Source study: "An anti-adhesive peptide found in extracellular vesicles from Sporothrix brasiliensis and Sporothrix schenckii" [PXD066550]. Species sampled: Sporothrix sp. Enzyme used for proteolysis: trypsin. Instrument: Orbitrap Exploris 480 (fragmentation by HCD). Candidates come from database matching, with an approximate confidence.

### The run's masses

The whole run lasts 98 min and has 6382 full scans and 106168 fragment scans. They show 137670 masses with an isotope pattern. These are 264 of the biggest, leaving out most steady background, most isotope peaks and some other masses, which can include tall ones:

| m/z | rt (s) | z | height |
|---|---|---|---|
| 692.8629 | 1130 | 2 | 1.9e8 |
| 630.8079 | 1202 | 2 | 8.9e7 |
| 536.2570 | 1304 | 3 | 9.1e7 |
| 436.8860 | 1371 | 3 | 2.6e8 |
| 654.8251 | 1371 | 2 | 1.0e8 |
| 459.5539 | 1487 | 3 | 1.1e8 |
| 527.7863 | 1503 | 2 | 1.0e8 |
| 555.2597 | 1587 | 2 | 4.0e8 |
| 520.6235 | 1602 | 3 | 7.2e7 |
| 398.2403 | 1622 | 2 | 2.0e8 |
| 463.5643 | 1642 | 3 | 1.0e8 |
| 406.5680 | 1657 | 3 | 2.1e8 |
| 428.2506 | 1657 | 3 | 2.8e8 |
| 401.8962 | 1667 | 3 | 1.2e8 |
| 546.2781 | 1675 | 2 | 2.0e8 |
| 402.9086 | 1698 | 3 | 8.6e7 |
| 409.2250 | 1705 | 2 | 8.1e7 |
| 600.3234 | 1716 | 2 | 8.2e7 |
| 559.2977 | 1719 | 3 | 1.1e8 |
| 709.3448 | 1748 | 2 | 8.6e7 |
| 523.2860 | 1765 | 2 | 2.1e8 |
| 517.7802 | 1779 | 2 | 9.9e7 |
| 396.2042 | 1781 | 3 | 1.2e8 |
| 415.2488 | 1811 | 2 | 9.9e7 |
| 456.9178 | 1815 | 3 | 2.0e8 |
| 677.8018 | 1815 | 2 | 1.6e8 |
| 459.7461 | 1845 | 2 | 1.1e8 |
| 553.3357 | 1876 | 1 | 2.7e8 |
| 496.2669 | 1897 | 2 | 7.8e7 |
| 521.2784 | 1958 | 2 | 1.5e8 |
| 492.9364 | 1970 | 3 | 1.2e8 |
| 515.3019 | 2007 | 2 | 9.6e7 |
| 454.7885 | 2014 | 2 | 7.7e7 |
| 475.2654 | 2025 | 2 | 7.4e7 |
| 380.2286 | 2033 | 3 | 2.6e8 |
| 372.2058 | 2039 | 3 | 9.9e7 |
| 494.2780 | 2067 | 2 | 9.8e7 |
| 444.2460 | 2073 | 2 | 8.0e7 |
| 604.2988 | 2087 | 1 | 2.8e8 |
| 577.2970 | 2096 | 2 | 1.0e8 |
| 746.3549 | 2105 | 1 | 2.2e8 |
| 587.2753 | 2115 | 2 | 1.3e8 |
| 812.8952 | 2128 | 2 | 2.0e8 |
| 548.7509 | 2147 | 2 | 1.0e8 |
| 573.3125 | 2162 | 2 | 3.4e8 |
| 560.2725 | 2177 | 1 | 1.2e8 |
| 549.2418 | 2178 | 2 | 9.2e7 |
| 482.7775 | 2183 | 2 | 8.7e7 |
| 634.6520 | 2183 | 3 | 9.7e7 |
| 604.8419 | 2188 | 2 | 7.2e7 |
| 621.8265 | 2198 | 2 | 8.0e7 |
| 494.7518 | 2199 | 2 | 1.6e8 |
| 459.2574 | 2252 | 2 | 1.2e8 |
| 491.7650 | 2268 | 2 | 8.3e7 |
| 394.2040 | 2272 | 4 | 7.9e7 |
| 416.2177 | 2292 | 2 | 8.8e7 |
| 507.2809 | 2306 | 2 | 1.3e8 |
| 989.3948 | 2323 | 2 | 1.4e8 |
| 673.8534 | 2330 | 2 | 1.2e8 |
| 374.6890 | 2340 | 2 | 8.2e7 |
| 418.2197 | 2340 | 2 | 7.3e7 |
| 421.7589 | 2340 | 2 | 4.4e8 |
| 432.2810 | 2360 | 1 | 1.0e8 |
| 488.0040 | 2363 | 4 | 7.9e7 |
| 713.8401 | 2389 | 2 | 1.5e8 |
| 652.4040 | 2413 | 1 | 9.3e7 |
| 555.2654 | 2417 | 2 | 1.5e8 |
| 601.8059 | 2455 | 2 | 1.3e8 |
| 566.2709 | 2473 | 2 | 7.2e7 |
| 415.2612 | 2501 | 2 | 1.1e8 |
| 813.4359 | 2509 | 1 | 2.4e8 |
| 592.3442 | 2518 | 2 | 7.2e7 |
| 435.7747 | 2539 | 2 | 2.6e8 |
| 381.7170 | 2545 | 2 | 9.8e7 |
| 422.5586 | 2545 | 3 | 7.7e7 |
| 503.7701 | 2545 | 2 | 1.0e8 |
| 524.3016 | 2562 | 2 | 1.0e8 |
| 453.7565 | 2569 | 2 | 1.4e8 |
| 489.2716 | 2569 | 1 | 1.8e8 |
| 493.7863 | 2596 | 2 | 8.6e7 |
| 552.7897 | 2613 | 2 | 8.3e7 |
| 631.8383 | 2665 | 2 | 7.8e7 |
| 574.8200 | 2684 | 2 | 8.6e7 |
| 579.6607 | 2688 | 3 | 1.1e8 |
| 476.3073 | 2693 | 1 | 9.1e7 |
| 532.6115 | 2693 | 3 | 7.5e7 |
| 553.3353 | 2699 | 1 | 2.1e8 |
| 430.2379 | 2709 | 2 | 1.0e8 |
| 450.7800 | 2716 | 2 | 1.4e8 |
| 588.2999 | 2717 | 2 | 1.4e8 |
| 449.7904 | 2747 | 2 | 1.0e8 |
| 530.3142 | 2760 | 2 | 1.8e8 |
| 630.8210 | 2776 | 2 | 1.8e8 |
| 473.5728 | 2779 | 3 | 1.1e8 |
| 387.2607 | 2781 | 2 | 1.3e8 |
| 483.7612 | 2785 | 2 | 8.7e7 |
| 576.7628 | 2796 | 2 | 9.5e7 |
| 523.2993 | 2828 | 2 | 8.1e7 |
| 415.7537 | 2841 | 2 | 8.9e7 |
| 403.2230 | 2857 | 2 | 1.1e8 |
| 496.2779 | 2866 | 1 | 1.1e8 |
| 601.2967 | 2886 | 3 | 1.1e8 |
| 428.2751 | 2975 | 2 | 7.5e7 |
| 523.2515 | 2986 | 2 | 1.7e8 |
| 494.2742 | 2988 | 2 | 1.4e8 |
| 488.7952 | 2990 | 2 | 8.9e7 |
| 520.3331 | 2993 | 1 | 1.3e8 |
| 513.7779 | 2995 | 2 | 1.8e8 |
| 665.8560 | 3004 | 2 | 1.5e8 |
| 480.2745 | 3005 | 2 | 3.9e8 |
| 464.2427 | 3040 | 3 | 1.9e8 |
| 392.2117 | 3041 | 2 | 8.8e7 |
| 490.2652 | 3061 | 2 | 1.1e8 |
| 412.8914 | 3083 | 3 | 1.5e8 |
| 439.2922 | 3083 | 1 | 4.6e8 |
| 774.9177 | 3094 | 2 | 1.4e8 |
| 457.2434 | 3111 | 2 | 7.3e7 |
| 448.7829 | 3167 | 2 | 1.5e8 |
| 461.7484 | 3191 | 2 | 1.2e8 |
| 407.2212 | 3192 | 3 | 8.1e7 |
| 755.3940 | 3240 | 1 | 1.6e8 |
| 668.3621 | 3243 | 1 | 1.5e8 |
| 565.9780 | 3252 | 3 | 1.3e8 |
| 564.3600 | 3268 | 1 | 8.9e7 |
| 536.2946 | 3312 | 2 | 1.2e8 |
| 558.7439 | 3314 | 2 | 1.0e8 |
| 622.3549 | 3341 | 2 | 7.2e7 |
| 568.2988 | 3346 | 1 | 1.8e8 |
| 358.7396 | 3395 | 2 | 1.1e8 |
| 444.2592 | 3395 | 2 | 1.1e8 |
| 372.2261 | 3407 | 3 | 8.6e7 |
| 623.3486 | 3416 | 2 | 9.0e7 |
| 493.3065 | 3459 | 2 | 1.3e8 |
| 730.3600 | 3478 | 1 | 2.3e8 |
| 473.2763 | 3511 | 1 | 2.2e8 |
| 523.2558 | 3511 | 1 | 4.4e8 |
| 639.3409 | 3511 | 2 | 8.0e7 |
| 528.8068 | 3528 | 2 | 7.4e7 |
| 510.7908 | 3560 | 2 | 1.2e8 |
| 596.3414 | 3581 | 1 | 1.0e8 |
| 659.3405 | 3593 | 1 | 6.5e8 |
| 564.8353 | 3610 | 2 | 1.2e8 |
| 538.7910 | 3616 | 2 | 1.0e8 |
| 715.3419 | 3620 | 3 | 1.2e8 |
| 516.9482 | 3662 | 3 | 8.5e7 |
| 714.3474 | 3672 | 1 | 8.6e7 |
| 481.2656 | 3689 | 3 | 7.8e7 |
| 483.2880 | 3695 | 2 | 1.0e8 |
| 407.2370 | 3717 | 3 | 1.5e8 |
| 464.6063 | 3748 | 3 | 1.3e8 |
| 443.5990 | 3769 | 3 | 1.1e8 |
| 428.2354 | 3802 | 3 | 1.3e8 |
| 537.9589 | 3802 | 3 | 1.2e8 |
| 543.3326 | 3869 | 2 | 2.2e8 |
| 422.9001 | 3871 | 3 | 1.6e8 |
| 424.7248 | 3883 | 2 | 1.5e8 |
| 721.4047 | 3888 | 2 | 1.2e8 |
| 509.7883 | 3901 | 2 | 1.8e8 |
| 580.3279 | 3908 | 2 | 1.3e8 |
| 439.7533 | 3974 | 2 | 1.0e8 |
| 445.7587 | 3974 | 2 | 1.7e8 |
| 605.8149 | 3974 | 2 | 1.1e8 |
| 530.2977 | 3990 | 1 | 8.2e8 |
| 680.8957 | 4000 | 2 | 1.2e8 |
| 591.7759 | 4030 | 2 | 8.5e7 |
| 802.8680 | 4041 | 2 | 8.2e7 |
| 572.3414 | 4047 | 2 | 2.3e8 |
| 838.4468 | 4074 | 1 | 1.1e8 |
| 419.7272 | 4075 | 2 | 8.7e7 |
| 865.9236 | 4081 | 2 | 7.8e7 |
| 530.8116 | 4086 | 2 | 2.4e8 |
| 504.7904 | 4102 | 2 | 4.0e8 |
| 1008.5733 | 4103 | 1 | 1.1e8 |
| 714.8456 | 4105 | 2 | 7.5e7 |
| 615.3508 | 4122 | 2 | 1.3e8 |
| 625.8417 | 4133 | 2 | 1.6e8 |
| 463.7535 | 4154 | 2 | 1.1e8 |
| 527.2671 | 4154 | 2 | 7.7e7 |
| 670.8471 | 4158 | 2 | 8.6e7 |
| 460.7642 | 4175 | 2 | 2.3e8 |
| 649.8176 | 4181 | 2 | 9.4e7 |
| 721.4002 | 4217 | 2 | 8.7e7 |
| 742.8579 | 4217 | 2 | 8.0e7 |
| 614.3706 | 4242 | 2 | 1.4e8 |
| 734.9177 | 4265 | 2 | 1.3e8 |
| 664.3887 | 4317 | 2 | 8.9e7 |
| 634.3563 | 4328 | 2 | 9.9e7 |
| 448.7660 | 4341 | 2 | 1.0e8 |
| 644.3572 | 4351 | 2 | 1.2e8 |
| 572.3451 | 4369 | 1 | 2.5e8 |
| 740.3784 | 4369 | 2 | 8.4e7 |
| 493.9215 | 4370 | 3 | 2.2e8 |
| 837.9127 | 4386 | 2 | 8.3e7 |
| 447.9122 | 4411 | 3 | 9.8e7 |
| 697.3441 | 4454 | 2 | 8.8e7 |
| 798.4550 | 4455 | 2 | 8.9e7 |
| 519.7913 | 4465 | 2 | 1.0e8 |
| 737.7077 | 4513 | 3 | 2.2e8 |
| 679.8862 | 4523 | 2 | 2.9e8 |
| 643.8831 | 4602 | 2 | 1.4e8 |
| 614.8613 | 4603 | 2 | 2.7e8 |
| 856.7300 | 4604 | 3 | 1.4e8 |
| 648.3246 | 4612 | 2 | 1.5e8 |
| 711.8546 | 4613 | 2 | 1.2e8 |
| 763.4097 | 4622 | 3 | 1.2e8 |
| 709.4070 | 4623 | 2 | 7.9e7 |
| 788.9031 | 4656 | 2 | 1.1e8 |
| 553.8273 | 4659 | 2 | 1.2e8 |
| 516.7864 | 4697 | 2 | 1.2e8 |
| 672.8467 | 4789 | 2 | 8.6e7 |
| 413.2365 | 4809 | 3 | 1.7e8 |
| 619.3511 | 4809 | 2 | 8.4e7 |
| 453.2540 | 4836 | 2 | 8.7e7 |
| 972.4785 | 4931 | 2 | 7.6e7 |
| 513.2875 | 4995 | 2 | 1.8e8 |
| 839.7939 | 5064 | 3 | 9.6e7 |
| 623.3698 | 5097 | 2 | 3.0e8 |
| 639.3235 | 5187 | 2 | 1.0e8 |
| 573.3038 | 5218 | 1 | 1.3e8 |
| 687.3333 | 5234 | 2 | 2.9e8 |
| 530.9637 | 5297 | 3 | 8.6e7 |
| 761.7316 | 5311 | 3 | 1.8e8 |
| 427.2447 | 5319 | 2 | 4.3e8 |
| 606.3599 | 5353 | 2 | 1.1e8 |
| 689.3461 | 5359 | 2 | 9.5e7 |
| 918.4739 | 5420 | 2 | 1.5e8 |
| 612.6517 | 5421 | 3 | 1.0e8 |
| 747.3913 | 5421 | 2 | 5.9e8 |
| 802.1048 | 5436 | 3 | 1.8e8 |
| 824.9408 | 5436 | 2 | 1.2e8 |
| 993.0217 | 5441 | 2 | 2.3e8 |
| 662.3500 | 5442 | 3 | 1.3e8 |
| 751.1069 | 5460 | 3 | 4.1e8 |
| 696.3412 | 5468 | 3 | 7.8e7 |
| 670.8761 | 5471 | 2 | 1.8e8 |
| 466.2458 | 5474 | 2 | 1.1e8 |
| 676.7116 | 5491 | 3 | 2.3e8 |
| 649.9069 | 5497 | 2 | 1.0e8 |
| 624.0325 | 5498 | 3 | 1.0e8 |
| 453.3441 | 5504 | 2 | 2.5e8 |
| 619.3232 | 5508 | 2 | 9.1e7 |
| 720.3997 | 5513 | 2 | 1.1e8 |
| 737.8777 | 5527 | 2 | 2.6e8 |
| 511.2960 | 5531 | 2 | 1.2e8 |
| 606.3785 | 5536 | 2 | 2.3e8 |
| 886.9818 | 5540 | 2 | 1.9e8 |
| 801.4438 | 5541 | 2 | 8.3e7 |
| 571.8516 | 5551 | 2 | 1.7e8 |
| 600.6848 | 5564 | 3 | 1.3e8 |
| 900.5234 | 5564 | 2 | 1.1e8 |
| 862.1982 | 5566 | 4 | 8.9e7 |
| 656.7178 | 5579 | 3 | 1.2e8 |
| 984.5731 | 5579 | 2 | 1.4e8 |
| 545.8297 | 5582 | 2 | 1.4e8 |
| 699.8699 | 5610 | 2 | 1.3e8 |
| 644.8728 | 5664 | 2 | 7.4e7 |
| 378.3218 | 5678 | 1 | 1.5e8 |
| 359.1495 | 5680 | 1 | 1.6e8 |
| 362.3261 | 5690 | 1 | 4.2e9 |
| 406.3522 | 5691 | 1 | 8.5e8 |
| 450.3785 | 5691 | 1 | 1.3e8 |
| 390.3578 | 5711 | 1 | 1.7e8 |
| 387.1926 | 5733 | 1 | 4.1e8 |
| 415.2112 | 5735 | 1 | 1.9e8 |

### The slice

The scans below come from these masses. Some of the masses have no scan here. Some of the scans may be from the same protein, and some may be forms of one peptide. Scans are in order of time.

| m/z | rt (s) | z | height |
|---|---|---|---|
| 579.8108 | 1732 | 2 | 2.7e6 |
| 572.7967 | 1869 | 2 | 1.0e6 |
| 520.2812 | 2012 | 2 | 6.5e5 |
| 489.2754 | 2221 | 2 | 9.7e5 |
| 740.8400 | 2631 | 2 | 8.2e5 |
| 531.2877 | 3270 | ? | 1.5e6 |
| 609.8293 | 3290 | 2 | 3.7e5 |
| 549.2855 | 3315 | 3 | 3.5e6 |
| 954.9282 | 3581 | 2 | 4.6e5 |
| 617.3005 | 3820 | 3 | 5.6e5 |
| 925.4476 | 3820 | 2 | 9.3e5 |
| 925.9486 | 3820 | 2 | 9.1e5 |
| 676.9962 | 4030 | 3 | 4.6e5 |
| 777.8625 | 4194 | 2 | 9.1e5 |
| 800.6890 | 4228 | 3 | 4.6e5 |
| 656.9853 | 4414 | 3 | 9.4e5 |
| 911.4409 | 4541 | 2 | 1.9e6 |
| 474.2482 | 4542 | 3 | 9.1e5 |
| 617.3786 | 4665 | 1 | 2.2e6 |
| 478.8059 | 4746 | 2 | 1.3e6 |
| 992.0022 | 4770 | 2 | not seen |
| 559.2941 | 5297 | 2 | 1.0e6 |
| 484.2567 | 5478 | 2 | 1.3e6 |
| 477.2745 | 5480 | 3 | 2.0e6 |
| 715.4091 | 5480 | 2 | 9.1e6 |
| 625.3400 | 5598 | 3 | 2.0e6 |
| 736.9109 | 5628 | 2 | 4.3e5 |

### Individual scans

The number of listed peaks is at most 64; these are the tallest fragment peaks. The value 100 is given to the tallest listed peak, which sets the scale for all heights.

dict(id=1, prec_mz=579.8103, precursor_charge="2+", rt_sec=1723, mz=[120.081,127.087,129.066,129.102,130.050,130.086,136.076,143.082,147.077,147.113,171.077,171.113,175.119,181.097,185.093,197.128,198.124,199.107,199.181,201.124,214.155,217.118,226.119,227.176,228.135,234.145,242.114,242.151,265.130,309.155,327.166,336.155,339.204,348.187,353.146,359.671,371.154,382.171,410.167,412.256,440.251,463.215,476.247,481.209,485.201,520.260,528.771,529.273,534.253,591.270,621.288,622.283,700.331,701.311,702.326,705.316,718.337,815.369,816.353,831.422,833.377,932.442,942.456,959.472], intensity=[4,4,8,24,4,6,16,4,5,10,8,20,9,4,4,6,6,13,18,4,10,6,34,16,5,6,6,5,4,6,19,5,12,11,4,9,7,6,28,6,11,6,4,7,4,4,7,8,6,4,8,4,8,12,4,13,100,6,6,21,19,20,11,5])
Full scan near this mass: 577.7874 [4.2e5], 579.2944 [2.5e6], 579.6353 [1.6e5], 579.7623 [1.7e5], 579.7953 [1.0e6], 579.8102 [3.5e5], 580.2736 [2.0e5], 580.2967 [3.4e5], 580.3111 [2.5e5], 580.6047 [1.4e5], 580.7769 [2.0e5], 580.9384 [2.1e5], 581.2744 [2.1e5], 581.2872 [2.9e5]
Top hit: LLVQNDEATR
Match probability: 0.99
What each peak is: 932.442 (y8), 833.377 (y7), 199.181 (a2), 227.176 (b2), 705.316 (y6), 175.119 (y1), 816.353 (y7-NH3), 815.369 (y7-H2O), 591.270 (y5), 476.247 (y4)

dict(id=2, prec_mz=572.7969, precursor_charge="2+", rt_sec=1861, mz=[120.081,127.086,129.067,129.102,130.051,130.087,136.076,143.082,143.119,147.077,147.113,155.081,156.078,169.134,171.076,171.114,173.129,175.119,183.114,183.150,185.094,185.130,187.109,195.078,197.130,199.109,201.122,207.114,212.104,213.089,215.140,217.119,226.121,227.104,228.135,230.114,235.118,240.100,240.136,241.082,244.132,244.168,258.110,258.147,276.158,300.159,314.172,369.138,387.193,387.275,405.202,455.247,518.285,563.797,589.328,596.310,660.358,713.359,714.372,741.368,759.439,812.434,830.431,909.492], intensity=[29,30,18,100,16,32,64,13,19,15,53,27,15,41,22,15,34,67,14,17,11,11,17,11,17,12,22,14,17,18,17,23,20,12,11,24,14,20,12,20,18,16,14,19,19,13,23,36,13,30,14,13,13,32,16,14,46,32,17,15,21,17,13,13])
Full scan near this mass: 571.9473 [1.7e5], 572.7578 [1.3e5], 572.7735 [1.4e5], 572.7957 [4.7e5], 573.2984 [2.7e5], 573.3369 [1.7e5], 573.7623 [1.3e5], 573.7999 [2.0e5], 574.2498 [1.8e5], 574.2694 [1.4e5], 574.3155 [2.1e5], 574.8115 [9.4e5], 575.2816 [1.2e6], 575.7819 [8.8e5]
Top hit: QEQVAALEEK
Match probability: 0.99
What each peak is: 129.102 (y1-H2O), 147.113 (y1), 660.358 (y6), 369.138 (b3-NH3), 563.797 (parent-H2O²⁺), 130.087 (y1-NH3), 230.114 (a2), 314.172 (internal-ALE), 759.439 (y7), 241.082 (b2-NH3), 240.100 (b2-H2O), 276.158 (y2), 258.147 (y2-H2O), 589.328 (y5), 258.110 (b2), 405.202 (y3), 387.193 (y3-H2O), 518.285 (y4)

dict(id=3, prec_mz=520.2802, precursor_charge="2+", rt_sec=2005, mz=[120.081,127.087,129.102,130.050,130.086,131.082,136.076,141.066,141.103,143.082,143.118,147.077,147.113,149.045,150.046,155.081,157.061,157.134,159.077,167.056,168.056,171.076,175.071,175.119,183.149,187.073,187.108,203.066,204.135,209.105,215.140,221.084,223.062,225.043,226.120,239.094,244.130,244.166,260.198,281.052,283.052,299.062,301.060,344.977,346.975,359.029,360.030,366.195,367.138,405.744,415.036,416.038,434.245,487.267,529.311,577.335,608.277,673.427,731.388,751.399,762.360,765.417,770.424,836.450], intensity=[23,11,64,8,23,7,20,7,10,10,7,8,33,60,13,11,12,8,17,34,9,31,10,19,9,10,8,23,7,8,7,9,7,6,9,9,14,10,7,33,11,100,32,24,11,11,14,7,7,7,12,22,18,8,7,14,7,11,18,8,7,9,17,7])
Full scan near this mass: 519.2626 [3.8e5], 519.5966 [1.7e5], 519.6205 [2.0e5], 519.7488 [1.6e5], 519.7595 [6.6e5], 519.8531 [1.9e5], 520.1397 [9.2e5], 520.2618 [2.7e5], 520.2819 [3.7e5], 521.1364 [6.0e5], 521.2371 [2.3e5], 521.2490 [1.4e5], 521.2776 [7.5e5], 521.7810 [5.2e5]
Top hit: [Carbamyl]-DAHAAVATLK
Match probability: 0.30
Runners-up: something else (confidence 0.70)
What each peak is: 129.102 (y1-H2O), 147.113 (y1), 130.086 (y1-NH3), 673.427 (y7), 405.744 (y8²⁺), 608.277 (b6), 762.360 (b8-H2O), 260.198 (y2), 367.138 (b3)

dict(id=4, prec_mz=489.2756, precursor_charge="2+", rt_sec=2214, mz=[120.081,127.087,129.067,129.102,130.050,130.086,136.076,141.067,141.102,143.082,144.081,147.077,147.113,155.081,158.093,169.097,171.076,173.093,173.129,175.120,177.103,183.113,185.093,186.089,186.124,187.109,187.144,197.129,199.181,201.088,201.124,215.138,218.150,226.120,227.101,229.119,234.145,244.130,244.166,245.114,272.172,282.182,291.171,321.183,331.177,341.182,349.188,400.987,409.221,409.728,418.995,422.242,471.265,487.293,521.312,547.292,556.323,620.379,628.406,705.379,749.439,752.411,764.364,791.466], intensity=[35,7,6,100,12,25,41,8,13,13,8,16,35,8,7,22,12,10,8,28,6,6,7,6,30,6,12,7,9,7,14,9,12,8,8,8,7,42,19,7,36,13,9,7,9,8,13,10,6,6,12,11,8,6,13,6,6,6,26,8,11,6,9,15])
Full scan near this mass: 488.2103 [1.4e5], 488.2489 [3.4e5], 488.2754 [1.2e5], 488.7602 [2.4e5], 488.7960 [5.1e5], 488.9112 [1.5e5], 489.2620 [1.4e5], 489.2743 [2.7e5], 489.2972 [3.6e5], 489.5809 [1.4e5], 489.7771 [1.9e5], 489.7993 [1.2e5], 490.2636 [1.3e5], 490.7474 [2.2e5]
Top hit: AANTVVGFAK
Match probability: 0.90
What each peak is: 129.102 (y1-H2O), 147.113 (y1), 120.081 (imm F), 130.086 (y1-NH3), 201.124 (y2-NH3), 143.082 (b2), 521.312 (y5), 218.150 (y2), 422.242 (y4), 409.728 (y8-NH3²⁺), 620.379 (y6)

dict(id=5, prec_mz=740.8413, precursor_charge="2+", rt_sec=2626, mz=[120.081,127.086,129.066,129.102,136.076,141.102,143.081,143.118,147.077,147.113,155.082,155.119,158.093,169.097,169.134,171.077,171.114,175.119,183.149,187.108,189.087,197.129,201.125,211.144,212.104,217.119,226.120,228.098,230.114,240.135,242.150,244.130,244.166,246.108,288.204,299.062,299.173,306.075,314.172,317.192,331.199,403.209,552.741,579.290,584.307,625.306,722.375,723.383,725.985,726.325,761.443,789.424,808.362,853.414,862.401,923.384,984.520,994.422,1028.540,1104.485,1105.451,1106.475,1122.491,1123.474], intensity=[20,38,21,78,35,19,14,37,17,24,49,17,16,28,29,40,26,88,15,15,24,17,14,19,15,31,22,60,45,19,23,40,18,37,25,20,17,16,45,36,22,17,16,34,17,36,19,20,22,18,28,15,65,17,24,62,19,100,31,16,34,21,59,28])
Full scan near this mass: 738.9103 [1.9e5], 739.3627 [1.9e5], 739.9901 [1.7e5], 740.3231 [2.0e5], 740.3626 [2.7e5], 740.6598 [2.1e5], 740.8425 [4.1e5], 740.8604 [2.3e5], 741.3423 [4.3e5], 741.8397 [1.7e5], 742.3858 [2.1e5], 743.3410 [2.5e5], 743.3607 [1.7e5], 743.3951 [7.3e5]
Top hit: STGLQADGGDFDAAR
Match probability: 0.99
What each peak is: 994.422 (y10), 175.119 (y1), 808.362 (y8), 923.384 (y9), 228.098 (b3-H2O), 1122.491 (y11), 171.077 (b2-H2O), 246.108 (b3), 317.192 (y3), 579.290 (y5), 1105.451 (y11-NH3), 189.087 (b2), 120.081 (imm F), 299.173 (internal-GLQ), 158.093 (y1-NH3), 552.741 (y11-H2O²⁺), 1104.485 (y11-H2O)

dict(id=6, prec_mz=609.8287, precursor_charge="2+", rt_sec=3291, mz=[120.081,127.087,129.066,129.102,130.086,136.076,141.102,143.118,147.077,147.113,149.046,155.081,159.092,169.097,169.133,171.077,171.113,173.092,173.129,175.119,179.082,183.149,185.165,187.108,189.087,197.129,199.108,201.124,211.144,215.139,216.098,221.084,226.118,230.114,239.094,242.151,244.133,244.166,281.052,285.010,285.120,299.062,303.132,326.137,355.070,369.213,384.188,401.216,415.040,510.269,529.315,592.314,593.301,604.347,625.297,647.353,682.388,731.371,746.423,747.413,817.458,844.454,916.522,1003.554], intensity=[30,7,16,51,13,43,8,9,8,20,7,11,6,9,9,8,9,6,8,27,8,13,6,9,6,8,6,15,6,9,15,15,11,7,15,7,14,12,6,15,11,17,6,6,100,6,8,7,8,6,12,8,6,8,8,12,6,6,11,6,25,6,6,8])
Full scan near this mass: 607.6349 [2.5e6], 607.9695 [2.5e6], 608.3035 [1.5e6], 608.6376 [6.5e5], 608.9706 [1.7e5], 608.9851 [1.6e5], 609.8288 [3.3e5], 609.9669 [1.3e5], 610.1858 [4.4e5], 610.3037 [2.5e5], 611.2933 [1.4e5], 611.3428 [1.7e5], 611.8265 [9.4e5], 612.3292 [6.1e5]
Top hit: TNSVAVFVPER
Match probability: 0.99
What each peak is: 120.081 (imm F), 175.119 (y1), 817.458 (y7), 216.098 (b2), 647.353 (y5), 285.120 (b3-H2O), 746.423 (y6), 1003.554 (y9), 384.188 (b4-H2O), 401.216 (y3), 916.522 (y8), 303.132 (b3)

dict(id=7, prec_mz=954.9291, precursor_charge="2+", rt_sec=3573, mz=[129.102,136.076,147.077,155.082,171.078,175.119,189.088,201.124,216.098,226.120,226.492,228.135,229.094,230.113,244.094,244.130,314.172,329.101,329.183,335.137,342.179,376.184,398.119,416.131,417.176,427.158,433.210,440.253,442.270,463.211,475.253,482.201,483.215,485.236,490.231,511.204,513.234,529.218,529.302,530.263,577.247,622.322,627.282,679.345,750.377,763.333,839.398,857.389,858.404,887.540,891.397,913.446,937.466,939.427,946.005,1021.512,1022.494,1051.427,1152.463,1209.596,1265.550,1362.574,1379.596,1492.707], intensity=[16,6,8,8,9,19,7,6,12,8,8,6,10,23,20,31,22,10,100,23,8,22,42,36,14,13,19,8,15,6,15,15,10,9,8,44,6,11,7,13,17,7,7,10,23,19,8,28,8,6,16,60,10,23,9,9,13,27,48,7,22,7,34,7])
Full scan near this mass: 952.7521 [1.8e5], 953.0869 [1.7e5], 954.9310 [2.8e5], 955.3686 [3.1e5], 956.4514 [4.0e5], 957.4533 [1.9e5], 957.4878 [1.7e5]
Top hit: STNNLNLTC[Carbamidomethyl]QWNQC[Carbamidomethyl]R
Match probability: 0.99
What each peak is: 329.183 (internal-NLT), 1152.463 (y8), 1379.596 (y10), 1051.427 (y7), 1265.550 (y9), 763.333 (y5), 175.119 (y1), 577.247 (y4), 891.397 (y6), 442.270 (internal-LNLT), 417.176 (b4), 530.263 (b5), 171.078 (b2-H2O), 342.179 (internal-NNL), 1362.574 (y10-NH3), 189.088 (b2), 1492.707 (y11), 627.282 (b6-NH3), 513.234 (b5-NH3), 463.211 (y3)

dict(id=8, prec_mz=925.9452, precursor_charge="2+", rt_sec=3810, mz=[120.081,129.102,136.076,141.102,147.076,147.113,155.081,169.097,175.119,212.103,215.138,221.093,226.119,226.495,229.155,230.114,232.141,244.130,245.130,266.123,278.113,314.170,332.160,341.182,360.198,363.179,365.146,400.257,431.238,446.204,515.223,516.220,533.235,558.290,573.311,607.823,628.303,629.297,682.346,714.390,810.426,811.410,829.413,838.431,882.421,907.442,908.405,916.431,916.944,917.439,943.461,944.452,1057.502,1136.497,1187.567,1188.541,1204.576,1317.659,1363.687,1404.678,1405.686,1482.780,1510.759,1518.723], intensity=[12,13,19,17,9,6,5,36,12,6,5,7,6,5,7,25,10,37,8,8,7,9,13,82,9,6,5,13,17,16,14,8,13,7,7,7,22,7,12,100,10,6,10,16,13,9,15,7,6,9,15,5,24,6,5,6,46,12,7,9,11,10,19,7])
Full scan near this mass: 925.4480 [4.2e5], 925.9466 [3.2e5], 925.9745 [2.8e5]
Top hit: PAYNSIFNNDPSVAQGR at M+1
Match probability: 0.99
What each peak is: 714.390 (y7), 1204.576 (y11), 169.097 (b2), 1057.502 (y10), 628.303 (b6-H2O), 136.076 (imm Y), 141.102 (a2), 431.238 (y4), 446.204 (b4), 943.461 (y9), 515.223 (b5-H2O), 332.160 (b3), 533.235 (b5), 120.081 (imm F), 175.119 (y1), 1317.659 (y12), 1405.686 (y13 iso1), 829.413 (y8), 232.141 (y2), 360.198 (y3), 1404.678 (y13), 917.439 (parent-NH3²⁺ iso1), 907.442 (b8), 629.297 (b6-NH3), 278.113 (internal-YN), 916.431 (parent-H2O²⁺), 1518.723 (y14), 1136.497 (b10), 811.410 (y8-H2O), 916.944 (parent-NH3²⁺), 365.146 (internal-YNS)

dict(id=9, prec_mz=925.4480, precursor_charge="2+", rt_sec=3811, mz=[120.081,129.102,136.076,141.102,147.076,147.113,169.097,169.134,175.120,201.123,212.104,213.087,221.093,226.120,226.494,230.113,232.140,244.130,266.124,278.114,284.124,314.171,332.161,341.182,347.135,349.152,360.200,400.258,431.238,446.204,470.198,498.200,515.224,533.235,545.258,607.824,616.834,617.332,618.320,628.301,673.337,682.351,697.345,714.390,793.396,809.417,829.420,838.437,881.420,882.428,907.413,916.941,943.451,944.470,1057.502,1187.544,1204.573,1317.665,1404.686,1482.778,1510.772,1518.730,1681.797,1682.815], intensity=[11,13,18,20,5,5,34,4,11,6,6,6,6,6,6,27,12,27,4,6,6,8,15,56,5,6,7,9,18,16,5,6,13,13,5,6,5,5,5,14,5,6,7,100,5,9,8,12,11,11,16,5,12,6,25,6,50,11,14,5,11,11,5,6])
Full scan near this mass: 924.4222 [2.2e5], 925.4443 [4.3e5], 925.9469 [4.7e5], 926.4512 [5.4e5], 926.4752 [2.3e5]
Top hit: PAYNSIFNNDPSVAQGR
Match probability: 0.99
What each peak is: 714.390 (y7), 1204.573 (y11), 169.097 (b2), 1057.502 (y10), 141.102 (a2), 431.238 (y4), 136.076 (imm Y), 446.204 (b4), 332.161 (b3), 1404.686 (y13), 628.301 (b6-H2O), 515.224 (b5-H2O), 533.235 (b5), 232.140 (y2), 943.451 (y9), 120.081 (imm F), 175.120 (y1), 1518.730 (y14), 1317.665 (y12), 829.420 (y8), 360.200 (y3), 201.123 (internal-SI), 349.152 (internal-AYN), 213.087 (internal-DP), 278.114 (internal-YN), 1682.815 (y15 iso1), 1187.544 (y11-NH3), 617.332 (y6), 916.941 (parent-NH3²⁺), 1681.797 (y15), 793.396 (b7)

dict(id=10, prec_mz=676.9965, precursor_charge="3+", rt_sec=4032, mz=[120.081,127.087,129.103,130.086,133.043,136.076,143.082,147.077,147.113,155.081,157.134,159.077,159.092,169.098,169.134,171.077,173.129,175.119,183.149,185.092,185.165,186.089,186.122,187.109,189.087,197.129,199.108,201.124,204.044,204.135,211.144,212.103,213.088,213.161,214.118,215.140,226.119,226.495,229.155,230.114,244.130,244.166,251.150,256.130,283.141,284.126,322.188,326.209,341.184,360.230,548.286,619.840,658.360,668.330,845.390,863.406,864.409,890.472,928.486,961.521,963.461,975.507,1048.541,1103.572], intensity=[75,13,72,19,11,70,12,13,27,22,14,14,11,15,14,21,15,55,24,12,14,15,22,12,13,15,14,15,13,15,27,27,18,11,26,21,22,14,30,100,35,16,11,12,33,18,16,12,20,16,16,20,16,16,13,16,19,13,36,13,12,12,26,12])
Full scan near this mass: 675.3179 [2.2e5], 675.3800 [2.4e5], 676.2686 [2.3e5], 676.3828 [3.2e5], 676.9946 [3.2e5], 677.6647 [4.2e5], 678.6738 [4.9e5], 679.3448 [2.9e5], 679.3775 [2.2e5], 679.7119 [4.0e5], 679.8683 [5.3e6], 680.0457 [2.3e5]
Top hit: [Carbamyl]-C[Carbamidomethyl]LHGYGIHSATIQPEFR
Match probability: 0.75
Runners-up: something else (confidence 0.25)
What each peak is: 120.081 (imm F), 136.076 (imm Y), 175.119 (y1), 1048.541 (y9), 226.119 (y3²⁺), 322.188 (y2), 668.330 (b12-H2O²⁺), 548.286 (y4), 961.521 (y8), 890.472 (y7), 204.044 (b1), 845.390 (b15-H2O²⁺), 133.043 (imm C(cam))

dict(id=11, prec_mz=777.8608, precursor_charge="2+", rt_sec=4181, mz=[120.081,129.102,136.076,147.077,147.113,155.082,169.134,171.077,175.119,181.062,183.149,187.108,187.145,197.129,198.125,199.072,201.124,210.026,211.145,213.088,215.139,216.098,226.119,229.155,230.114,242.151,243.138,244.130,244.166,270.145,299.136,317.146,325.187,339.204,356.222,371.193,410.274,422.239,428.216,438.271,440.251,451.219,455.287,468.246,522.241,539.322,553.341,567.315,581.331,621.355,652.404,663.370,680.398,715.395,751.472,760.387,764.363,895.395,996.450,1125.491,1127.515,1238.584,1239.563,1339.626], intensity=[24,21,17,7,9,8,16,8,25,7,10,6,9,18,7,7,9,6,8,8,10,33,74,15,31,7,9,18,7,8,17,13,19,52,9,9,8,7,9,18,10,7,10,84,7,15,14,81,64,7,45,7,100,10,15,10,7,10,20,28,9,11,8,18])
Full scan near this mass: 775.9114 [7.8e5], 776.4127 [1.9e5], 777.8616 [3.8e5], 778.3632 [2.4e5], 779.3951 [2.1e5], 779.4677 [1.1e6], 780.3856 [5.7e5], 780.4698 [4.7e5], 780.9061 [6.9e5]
Top hit: SQTIETMELEMSR
Match probability: 0.99
What each peak is: 216.098 (b2), 1125.491 (y9), 175.119 (y1), 996.450 (y8), 1339.626 (y11), 299.136 (b3-H2O), 317.146 (b3), 1238.584 (y10), 895.395 (y7), 764.363 (y6), 522.241 (y4), 199.072 (b2-NH3)

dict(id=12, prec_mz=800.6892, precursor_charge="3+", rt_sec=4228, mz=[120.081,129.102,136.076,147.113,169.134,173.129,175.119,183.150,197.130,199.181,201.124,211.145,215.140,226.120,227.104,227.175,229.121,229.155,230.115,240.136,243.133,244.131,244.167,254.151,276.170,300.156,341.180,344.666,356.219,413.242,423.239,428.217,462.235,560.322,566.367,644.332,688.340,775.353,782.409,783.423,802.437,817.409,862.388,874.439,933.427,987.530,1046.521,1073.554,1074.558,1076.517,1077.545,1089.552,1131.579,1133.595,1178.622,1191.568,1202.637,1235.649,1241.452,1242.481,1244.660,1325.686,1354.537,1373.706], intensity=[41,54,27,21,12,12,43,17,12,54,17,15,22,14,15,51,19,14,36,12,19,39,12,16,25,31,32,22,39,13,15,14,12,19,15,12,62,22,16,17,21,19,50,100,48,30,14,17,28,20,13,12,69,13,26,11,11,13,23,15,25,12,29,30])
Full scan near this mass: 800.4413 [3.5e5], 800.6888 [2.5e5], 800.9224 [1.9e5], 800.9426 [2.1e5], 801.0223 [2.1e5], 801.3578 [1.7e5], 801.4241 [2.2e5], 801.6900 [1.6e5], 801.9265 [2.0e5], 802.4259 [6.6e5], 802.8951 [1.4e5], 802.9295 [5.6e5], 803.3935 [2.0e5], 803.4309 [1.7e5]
Top hit: DGGGTDDEHLDELLASSPEASER
Match probability: 0.90
What each peak is: 862.388 (y8), 933.427 (y9), 175.119 (y1), 1354.537 (b13), 1241.452 (b12), 775.353 (y7), 344.666 (y6²⁺), 1046.521 (y10), 462.235 (y4)
Likely interfering peptide: IIELGSLGEGAGGAVTR (2+, m/z 800.44): 227.175 (b2), 356.219 (b3), 874.439 (y10), 1074.558 (y12), 1131.579 (y13), 1244.660 (y14), 1373.706 (y15)

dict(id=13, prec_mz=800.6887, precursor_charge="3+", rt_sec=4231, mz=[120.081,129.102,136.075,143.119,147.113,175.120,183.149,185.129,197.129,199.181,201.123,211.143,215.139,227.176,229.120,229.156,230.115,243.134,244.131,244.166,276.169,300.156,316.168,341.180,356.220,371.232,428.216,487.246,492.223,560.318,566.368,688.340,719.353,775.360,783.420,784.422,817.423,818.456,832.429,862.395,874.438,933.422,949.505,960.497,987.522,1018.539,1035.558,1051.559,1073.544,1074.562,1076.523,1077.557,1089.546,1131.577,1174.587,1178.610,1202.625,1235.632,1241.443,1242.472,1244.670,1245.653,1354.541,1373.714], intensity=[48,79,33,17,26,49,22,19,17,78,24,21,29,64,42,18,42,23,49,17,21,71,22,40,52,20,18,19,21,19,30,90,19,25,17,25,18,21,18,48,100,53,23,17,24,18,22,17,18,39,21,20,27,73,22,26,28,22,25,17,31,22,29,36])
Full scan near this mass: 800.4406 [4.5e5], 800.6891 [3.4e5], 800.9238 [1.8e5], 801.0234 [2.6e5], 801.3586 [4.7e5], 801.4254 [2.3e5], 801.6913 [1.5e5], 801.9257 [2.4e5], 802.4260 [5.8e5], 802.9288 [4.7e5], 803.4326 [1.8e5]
The same precursor as scan 12 and at about the same time. Recurring here: scan 12's b12, b13, y1, y7, y8 and y9.
Top hit: DGGGTDDEHLDELLASSPEASER
Match probability: 0.90
What each peak is: 933.422 (y9), 175.120 (y1), 862.395 (y8), 1354.541 (b13), 775.360 (y7), 1241.443 (b12)
Likely interfering peptide: IIELGSLGEGAGGAVTR (2+, m/z 800.44): 227.176 (b2), 276.169 (y2), 356.220 (b3), 560.318 (y6), 817.423 (y9), 874.438 (y10), 987.522 (y11), 1074.562 (y12), 1131.577 (y13)

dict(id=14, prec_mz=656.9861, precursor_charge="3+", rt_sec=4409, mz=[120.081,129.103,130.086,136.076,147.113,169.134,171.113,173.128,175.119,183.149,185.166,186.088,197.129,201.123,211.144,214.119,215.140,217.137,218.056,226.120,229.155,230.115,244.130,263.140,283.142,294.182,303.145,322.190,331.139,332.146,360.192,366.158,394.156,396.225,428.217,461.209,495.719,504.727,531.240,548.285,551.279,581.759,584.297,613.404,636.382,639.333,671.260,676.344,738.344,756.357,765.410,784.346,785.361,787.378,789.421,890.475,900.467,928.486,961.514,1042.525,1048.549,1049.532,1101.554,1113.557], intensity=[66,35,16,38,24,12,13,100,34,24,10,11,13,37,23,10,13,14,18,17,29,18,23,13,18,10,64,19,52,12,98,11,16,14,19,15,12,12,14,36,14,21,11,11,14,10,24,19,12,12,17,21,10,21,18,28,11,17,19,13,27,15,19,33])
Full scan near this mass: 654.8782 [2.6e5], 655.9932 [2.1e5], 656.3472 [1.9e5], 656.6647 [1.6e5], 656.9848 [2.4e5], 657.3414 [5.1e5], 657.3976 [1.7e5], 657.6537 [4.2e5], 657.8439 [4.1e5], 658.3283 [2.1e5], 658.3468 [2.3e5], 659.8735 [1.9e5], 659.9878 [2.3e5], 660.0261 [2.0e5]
Top hit: C[Pyro-carbamidomethyl]LHGYGIHSATIQPEFR
Match probability: 0.70
Runners-up: something else (confidence 0.30)
What each peak is: 120.081 (imm F), 136.076 (imm Y), 548.285 (y4), 175.119 (y1), 890.475 (y7), 1048.549 (y9), 671.260 (b6), 581.759 (b11-H2O²⁺), 784.346 (b7), 322.190 (y2), 961.514 (y8), 676.344 (y5), 789.421 (y6), 226.120 (y3²⁺), 394.156 (b3), 461.209 (b8²⁺), 531.240 (b10-H2O²⁺), 495.719 (b9-H2O²⁺), 756.357 (a7), 504.727 (b9²⁺), 584.297 (y10-H2O²⁺), 366.158 (a3)

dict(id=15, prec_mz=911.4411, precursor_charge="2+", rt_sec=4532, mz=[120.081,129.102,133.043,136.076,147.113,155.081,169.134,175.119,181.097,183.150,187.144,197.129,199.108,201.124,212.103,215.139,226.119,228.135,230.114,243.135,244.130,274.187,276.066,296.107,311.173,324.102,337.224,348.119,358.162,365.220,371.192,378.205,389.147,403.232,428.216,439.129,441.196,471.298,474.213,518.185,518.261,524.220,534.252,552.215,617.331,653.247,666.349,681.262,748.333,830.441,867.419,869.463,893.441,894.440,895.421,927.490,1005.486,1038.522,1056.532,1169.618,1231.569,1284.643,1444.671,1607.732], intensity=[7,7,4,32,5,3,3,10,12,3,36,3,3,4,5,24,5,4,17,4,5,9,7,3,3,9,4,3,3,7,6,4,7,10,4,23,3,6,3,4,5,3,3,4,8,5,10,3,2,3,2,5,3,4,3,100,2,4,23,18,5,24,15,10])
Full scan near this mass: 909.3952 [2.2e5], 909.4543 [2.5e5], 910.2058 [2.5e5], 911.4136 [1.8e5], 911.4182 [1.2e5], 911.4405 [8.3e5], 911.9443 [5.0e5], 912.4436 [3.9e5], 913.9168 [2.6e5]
Top hit: TIYC[Carbamidomethyl]DLEPNVVDEVR
Match probability: 0.99
What each peak is: 927.490 (y8), 187.144 (a2), 136.076 (imm Y), 215.139 (b2), 1284.643 (y11), 1056.532 (y9), 439.129 (internal-YC[Carbamidomethyl]D), 1169.618 (y10), 1444.671 (y12), 403.232 (y3), 1607.732 (y13), 175.119 (y1), 324.102 (internal-YC[Carbamidomethyl]), 274.187 (y2), 617.331 (y5), 389.147 (internal-C[Carbamidomethyl]DL), 276.066 (internal-C[Carbamidomethyl]D), 653.247 (b5), 212.103 (internal-PN), 518.261 (y4), 552.215 (internal-IYC[Carbamidomethyl]D), 428.216 (internal-NVVD), 378.205 (b3), 1038.522 (y9-H2O), 243.135 (internal-LE), 133.043 (imm C(cam)), 830.441 (y7), 197.129 (b2-H2O), 358.162 (internal-DLE), 311.173 (internal-PNV), 296.107 (internal-YC[Carbamidomethyl]-CO), 748.333 (b6-H2O)

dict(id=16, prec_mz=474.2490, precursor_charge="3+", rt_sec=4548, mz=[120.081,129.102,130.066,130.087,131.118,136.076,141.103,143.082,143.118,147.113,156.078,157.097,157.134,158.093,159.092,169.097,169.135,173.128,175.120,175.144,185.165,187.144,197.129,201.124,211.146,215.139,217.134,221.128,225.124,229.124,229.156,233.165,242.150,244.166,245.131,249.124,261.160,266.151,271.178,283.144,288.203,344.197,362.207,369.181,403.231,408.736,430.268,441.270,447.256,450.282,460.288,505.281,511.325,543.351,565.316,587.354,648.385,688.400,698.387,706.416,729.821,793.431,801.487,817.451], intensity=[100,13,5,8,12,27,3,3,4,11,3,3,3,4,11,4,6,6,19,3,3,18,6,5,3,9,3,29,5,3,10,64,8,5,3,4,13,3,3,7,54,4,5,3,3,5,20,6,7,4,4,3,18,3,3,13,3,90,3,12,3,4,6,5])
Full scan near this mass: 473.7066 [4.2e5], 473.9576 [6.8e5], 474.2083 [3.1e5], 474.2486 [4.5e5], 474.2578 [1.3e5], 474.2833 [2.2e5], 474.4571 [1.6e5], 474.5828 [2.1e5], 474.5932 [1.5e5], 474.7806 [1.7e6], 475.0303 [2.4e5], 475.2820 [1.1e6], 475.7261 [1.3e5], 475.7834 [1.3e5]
Top hit: TFYFDVHPPLGK
Match probability: 0.90
What each peak is: 120.081 (imm F), 221.128 (a2), 136.076 (imm Y), 511.325 (y5), 129.102 (y1-H2O), 147.113 (y1), 130.087 (y1-NH3), 249.124 (b2), 505.281 (y9²⁺), 648.385 (y6)

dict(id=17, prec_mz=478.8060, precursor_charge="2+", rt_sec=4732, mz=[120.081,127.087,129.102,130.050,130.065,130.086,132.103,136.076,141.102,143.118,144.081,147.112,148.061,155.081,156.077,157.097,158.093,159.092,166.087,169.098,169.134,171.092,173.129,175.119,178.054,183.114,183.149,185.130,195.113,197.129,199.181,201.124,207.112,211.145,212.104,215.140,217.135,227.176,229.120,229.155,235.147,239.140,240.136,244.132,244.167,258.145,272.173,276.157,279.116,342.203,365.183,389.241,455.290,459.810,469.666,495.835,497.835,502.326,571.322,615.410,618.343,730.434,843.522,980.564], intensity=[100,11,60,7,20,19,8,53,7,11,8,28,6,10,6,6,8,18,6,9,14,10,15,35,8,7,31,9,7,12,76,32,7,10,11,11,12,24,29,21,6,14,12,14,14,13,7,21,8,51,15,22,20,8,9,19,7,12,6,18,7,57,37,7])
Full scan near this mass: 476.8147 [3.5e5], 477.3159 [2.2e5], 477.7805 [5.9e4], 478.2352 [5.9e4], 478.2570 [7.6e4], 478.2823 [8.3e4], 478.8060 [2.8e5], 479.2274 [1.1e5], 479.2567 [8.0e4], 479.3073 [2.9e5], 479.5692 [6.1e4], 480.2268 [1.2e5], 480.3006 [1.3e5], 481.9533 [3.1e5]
Top hit: LLDLLLEK
Match probability: 0.99
What each peak is: 199.181 (a2), 129.102 (y1-H2O), 730.434 (y6), 342.203 (b3), 843.522 (y7), 147.112 (y1), 227.176 (b2), 389.241 (y3), 276.157 (y2), 455.290 (b4), 130.086 (y1-NH3), 615.410 (y5), 258.145 (y2-H2O), 502.326 (y4)

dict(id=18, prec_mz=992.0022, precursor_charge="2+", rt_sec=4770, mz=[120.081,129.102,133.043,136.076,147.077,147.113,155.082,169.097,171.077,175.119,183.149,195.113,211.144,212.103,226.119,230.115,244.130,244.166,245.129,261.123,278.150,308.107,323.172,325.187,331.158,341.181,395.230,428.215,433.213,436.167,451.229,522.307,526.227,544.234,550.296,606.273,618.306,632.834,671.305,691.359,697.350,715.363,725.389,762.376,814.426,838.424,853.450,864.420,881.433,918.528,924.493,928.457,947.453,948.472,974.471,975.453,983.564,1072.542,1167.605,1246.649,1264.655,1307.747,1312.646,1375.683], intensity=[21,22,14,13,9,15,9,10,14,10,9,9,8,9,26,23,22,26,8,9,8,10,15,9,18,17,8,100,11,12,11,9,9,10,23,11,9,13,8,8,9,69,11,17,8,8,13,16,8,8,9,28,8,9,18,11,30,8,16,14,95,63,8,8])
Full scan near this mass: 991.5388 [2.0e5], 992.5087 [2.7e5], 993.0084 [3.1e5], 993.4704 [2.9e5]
Top hit: LGIC[Carbamidomethyl]FQPPQQVPN[Deamidated]GDLAK
Match probability: 0.80
Runners-up: something else (confidence 0.20)
What each peak is: 1264.655 (y12), 715.363 (y7), 550.296 (internal-PPQQV), 129.102 (y1-H2O), 120.081 (imm F), 1167.605 (y11), 147.113 (y1), 323.172 (internal-QPP), 1246.649 (y12-H2O), 133.043 (imm C(cam)), 632.834 (y12²⁺), 436.167 (internal-C[Carbamidomethyl]FQ), 451.229 (internal-QPPQ), 697.350 (y7-H2O), 325.187 (internal-QVP), 618.306 (y6), 924.493 (y9-H2O), 1375.683 (y13-NH3), 814.426 (y8)

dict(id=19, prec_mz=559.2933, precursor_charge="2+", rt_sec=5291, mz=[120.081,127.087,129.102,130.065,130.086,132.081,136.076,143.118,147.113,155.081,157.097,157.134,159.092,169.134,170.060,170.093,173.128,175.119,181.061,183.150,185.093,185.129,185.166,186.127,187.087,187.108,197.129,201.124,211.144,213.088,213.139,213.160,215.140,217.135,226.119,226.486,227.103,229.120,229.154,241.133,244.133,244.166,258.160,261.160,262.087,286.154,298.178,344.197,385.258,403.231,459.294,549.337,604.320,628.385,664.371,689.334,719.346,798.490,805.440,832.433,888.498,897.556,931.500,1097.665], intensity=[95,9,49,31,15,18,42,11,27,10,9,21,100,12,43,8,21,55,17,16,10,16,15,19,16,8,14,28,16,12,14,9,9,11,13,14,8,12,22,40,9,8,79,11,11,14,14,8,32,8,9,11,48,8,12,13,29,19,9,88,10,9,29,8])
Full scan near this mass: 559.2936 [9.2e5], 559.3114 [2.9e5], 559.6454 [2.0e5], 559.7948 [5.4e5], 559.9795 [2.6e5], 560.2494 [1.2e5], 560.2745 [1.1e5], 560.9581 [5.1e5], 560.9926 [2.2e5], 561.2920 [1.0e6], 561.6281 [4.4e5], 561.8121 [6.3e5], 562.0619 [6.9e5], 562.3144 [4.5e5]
Top hit: WVLDGWSVR
Match probability: 0.99
What each peak is: 159.092 (imm W), 832.433 (y7), 258.160 (a2), 175.119 (y1), 604.320 (y5), 719.346 (y6), 931.500 (y8), 286.154 (b2)

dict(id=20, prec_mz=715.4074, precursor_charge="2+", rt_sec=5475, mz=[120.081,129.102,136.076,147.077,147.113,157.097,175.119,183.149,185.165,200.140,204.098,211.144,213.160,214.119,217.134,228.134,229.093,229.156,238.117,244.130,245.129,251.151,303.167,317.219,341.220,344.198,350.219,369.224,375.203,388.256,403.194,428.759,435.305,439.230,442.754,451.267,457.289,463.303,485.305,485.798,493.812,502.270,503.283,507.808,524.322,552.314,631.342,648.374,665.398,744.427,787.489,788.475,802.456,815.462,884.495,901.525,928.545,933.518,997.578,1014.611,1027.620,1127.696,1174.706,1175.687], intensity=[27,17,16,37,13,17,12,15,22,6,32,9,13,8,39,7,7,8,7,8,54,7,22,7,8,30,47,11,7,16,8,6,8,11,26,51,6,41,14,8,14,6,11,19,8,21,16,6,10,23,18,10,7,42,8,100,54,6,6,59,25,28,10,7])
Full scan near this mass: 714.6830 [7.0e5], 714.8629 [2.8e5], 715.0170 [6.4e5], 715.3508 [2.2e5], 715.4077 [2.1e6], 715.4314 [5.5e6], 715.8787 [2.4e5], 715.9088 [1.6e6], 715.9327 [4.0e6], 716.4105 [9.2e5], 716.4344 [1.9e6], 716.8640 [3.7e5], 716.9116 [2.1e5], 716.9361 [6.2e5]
Top hit: ASPFVLAIQDAGIK
Match probability: 0.99
What each peak is: 928.545 (y9), 815.462 (y8), 344.198 (internal-PFV), 120.081 (imm F), 1027.620 (y10), 744.427 (y7), 129.102 (y1-H2O), 388.256 (y4), 631.342 (y6), 147.113 (y1), 503.283 (y5), 403.194 (b4), 228.134 (a3), 238.117 (b3-H2O), 317.219 (y3), 375.203 (a4), 502.270 (b5)

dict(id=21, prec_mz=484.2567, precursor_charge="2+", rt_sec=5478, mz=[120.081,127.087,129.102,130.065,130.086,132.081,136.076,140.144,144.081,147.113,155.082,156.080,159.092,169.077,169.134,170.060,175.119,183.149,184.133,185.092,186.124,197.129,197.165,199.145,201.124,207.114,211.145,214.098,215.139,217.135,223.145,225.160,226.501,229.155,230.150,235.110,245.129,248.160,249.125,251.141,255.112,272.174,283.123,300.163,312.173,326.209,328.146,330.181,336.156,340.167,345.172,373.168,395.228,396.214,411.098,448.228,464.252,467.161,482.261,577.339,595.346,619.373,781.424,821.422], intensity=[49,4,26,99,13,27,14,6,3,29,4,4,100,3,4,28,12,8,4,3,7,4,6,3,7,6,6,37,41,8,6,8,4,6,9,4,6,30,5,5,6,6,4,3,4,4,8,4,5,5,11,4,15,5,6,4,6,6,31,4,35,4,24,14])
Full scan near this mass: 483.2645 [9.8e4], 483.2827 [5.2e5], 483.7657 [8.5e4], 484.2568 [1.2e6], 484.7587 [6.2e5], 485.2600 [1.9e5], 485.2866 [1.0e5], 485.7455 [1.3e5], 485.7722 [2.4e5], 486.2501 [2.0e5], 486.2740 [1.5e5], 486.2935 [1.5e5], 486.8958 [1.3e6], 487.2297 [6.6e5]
Top hit: WWLSFTK
Match probability: 0.99
What each peak is: 159.092 (imm W), 120.081 (imm F), 595.346 (y5), 482.261 (y4), 248.160 (y2), 147.113 (y1), 129.102 (y1-H2O), 781.424 (y6), 395.228 (y3), 130.086 (y1-NH3), 345.172 (a2), 230.150 (y2-H2O), 201.124 (internal-LS), 464.252 (y4-H2O), 249.125 (internal-FT), 336.156 (internal-SFT), 373.168 (b2), 577.339 (y5-H2O)

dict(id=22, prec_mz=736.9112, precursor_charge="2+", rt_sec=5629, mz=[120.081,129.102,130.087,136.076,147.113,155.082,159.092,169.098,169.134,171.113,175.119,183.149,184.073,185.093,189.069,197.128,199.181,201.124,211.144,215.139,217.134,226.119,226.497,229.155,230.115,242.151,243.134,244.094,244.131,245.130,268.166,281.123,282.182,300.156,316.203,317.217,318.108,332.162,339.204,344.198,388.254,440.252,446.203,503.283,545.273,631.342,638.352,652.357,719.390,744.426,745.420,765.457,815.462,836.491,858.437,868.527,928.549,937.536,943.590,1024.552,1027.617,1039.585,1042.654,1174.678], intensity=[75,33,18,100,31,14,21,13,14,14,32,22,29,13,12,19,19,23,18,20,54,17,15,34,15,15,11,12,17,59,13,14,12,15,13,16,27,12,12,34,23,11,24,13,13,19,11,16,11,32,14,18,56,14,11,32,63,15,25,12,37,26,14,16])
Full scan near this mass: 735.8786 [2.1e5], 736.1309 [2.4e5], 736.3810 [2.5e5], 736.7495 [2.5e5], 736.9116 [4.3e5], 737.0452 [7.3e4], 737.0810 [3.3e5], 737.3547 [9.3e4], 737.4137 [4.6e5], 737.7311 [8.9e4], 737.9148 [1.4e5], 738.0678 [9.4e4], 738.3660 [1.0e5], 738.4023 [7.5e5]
Compared with scan 20, the neutral mass is about 43.01 Da heavier. The peaks in common include that scan's y3, y4, y5, y6, y7, y8, y9 and y10. Shifted by that mass: scan 20's b4 to 446.203, b5 to 545.273.
Top hit: [Carbamyl]-ASPFVLAIQDAGIK
Match probability: 0.85
Runners-up: something else (confidence 0.15)
What each peak is: 120.081 (imm F), 928.549 (y9), 815.462 (y8), 1027.617 (y10), 344.198 (internal-PFV), 129.102 (y1-H2O), 744.426 (y7), 147.113 (y1), 184.073 (b2-H2O), 446.203 (b4), 388.254 (y4), 631.342 (y6), 130.087 (y1-NH3), 1174.678 (y11), 317.217 (y3), 242.151 (internal-AGI), 281.123 (b3-H2O), 545.273 (b5), 503.283 (y5), 332.162 (internal-SPF), 244.094 (internal-DAG)

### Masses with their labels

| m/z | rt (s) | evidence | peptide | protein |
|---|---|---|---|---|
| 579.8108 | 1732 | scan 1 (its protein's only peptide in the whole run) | LLVQNDEATR | puf6 (rests on one peptide) |
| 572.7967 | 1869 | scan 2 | QEQVAALEEK | M protein repeat protein (A0ABP0AQ25) |
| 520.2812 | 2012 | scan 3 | [Carbamyl]-DAHAAVATLK (only a guess) | Tubulin alpha chain (A0ABP0CRK8), if the peptide is right |
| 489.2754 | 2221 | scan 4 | AANTVVGFAK | Major facilitator superfamily (MFS) profile domain-containing protein (A0ABP0BG15) |
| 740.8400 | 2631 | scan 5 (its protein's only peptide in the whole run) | STGLQADGGDFDAAR | Glycine-rich cell wall structural protein 1 (A0ABP0AQN4) (rests on one peptide) |
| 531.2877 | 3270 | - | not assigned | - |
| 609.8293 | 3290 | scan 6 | TNSVAVFVPER | Eukaryotic translation initiation factor 2A (A0ABP0DW58) |
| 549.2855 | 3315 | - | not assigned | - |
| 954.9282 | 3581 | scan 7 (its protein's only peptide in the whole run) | STNNLNLTC[Carbamidomethyl]QWNQC[Carbamidomethyl]R | C2H2-type domain-containing protein (A0ABP0CTJ2) (rests on one peptide) |
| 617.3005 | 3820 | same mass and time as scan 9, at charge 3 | PAYNSIFNNDPSVAQGR | ARC18 |
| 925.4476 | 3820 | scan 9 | PAYNSIFNNDPSVAQGR | ARC18 |
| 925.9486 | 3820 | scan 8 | PAYNSIFNNDPSVAQGR at M+1 | ARC18 |
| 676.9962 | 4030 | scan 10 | [Carbamyl]-C[Carbamidomethyl]LHGYGIHSATIQPEFR (uncertain) | ZRC1, if the peptide is right |
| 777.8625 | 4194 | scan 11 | SQTIETMELEMSR | M protein repeat protein (A0ABP0AQ25) |
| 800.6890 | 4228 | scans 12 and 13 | DGGGTDDEHLDELLASSPEASER | M protein repeat protein (A0ABP0AQ25) |
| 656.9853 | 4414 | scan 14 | C[Pyro-carbamidomethyl]LHGYGIHSATIQPEFR (uncertain) | ZRC1, if the peptide is right |
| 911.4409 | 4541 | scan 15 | TIYC[Carbamidomethyl]DLEPNVVDEVR | Tubulin alpha chain (A0ABP0CRK8) |
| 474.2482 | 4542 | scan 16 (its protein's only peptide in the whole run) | TFYFDVHPPLGK | PMT2 (rests on one peptide) |
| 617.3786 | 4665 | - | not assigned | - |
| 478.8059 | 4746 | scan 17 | LLDLLLEK | POL5 |
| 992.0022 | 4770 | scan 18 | LGIC[Carbamidomethyl]FQPPQQVPN[Deamidated]GDLAK (uncertain) | Tubulin alpha chain (A0ABP0CRK8), if the peptide is right |
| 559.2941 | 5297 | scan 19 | WVLDGWSVR | POL5 |
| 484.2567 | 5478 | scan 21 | WWLSFTK | ARC18 |
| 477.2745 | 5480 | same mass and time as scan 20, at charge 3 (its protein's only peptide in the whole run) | ASPFVLAIQDAGIK | Amino acid permease/ SLC12A domain-containing protein (A0ABP0CZA9) (rests on one peptide) |
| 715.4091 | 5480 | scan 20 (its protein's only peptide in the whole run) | ASPFVLAIQDAGIK | Amino acid permease/ SLC12A domain-containing protein (A0ABP0CZA9) (rests on one peptide) |
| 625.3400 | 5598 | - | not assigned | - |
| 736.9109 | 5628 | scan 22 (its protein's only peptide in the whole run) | [Carbamyl]-ASPFVLAIQDAGIK | Amino acid permease/ SLC12A domain-containing protein (A0ABP0CZA9) (rests on one peptide) |

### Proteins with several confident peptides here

- Scans 2, 11, 12 and 13: 3 peptides of M protein repeat protein (SEUCBS140593_000465, A0ABP0AQ25, Sporothrix eucalyptigena). These scans cover residues 285-297, 328-337 and 460-482 of its 653 residues.
- Scans 8, 9 and 21: 2 peptides of Actin-related protein 2/3 complex subunit 3 (ARC18, A0ABP0B996, Sporothrix eucalyptigena). These scans cover residues 2-18 and 181-187 of its 195 residues.
- Scans 17 and 19: 2 peptides of DNA-directed DNA polymerase (POL5, A0ABP0DGV3, Sporothrix epigloea). These scans cover residues 180-187 and 1172-1180 of its 1198 residues.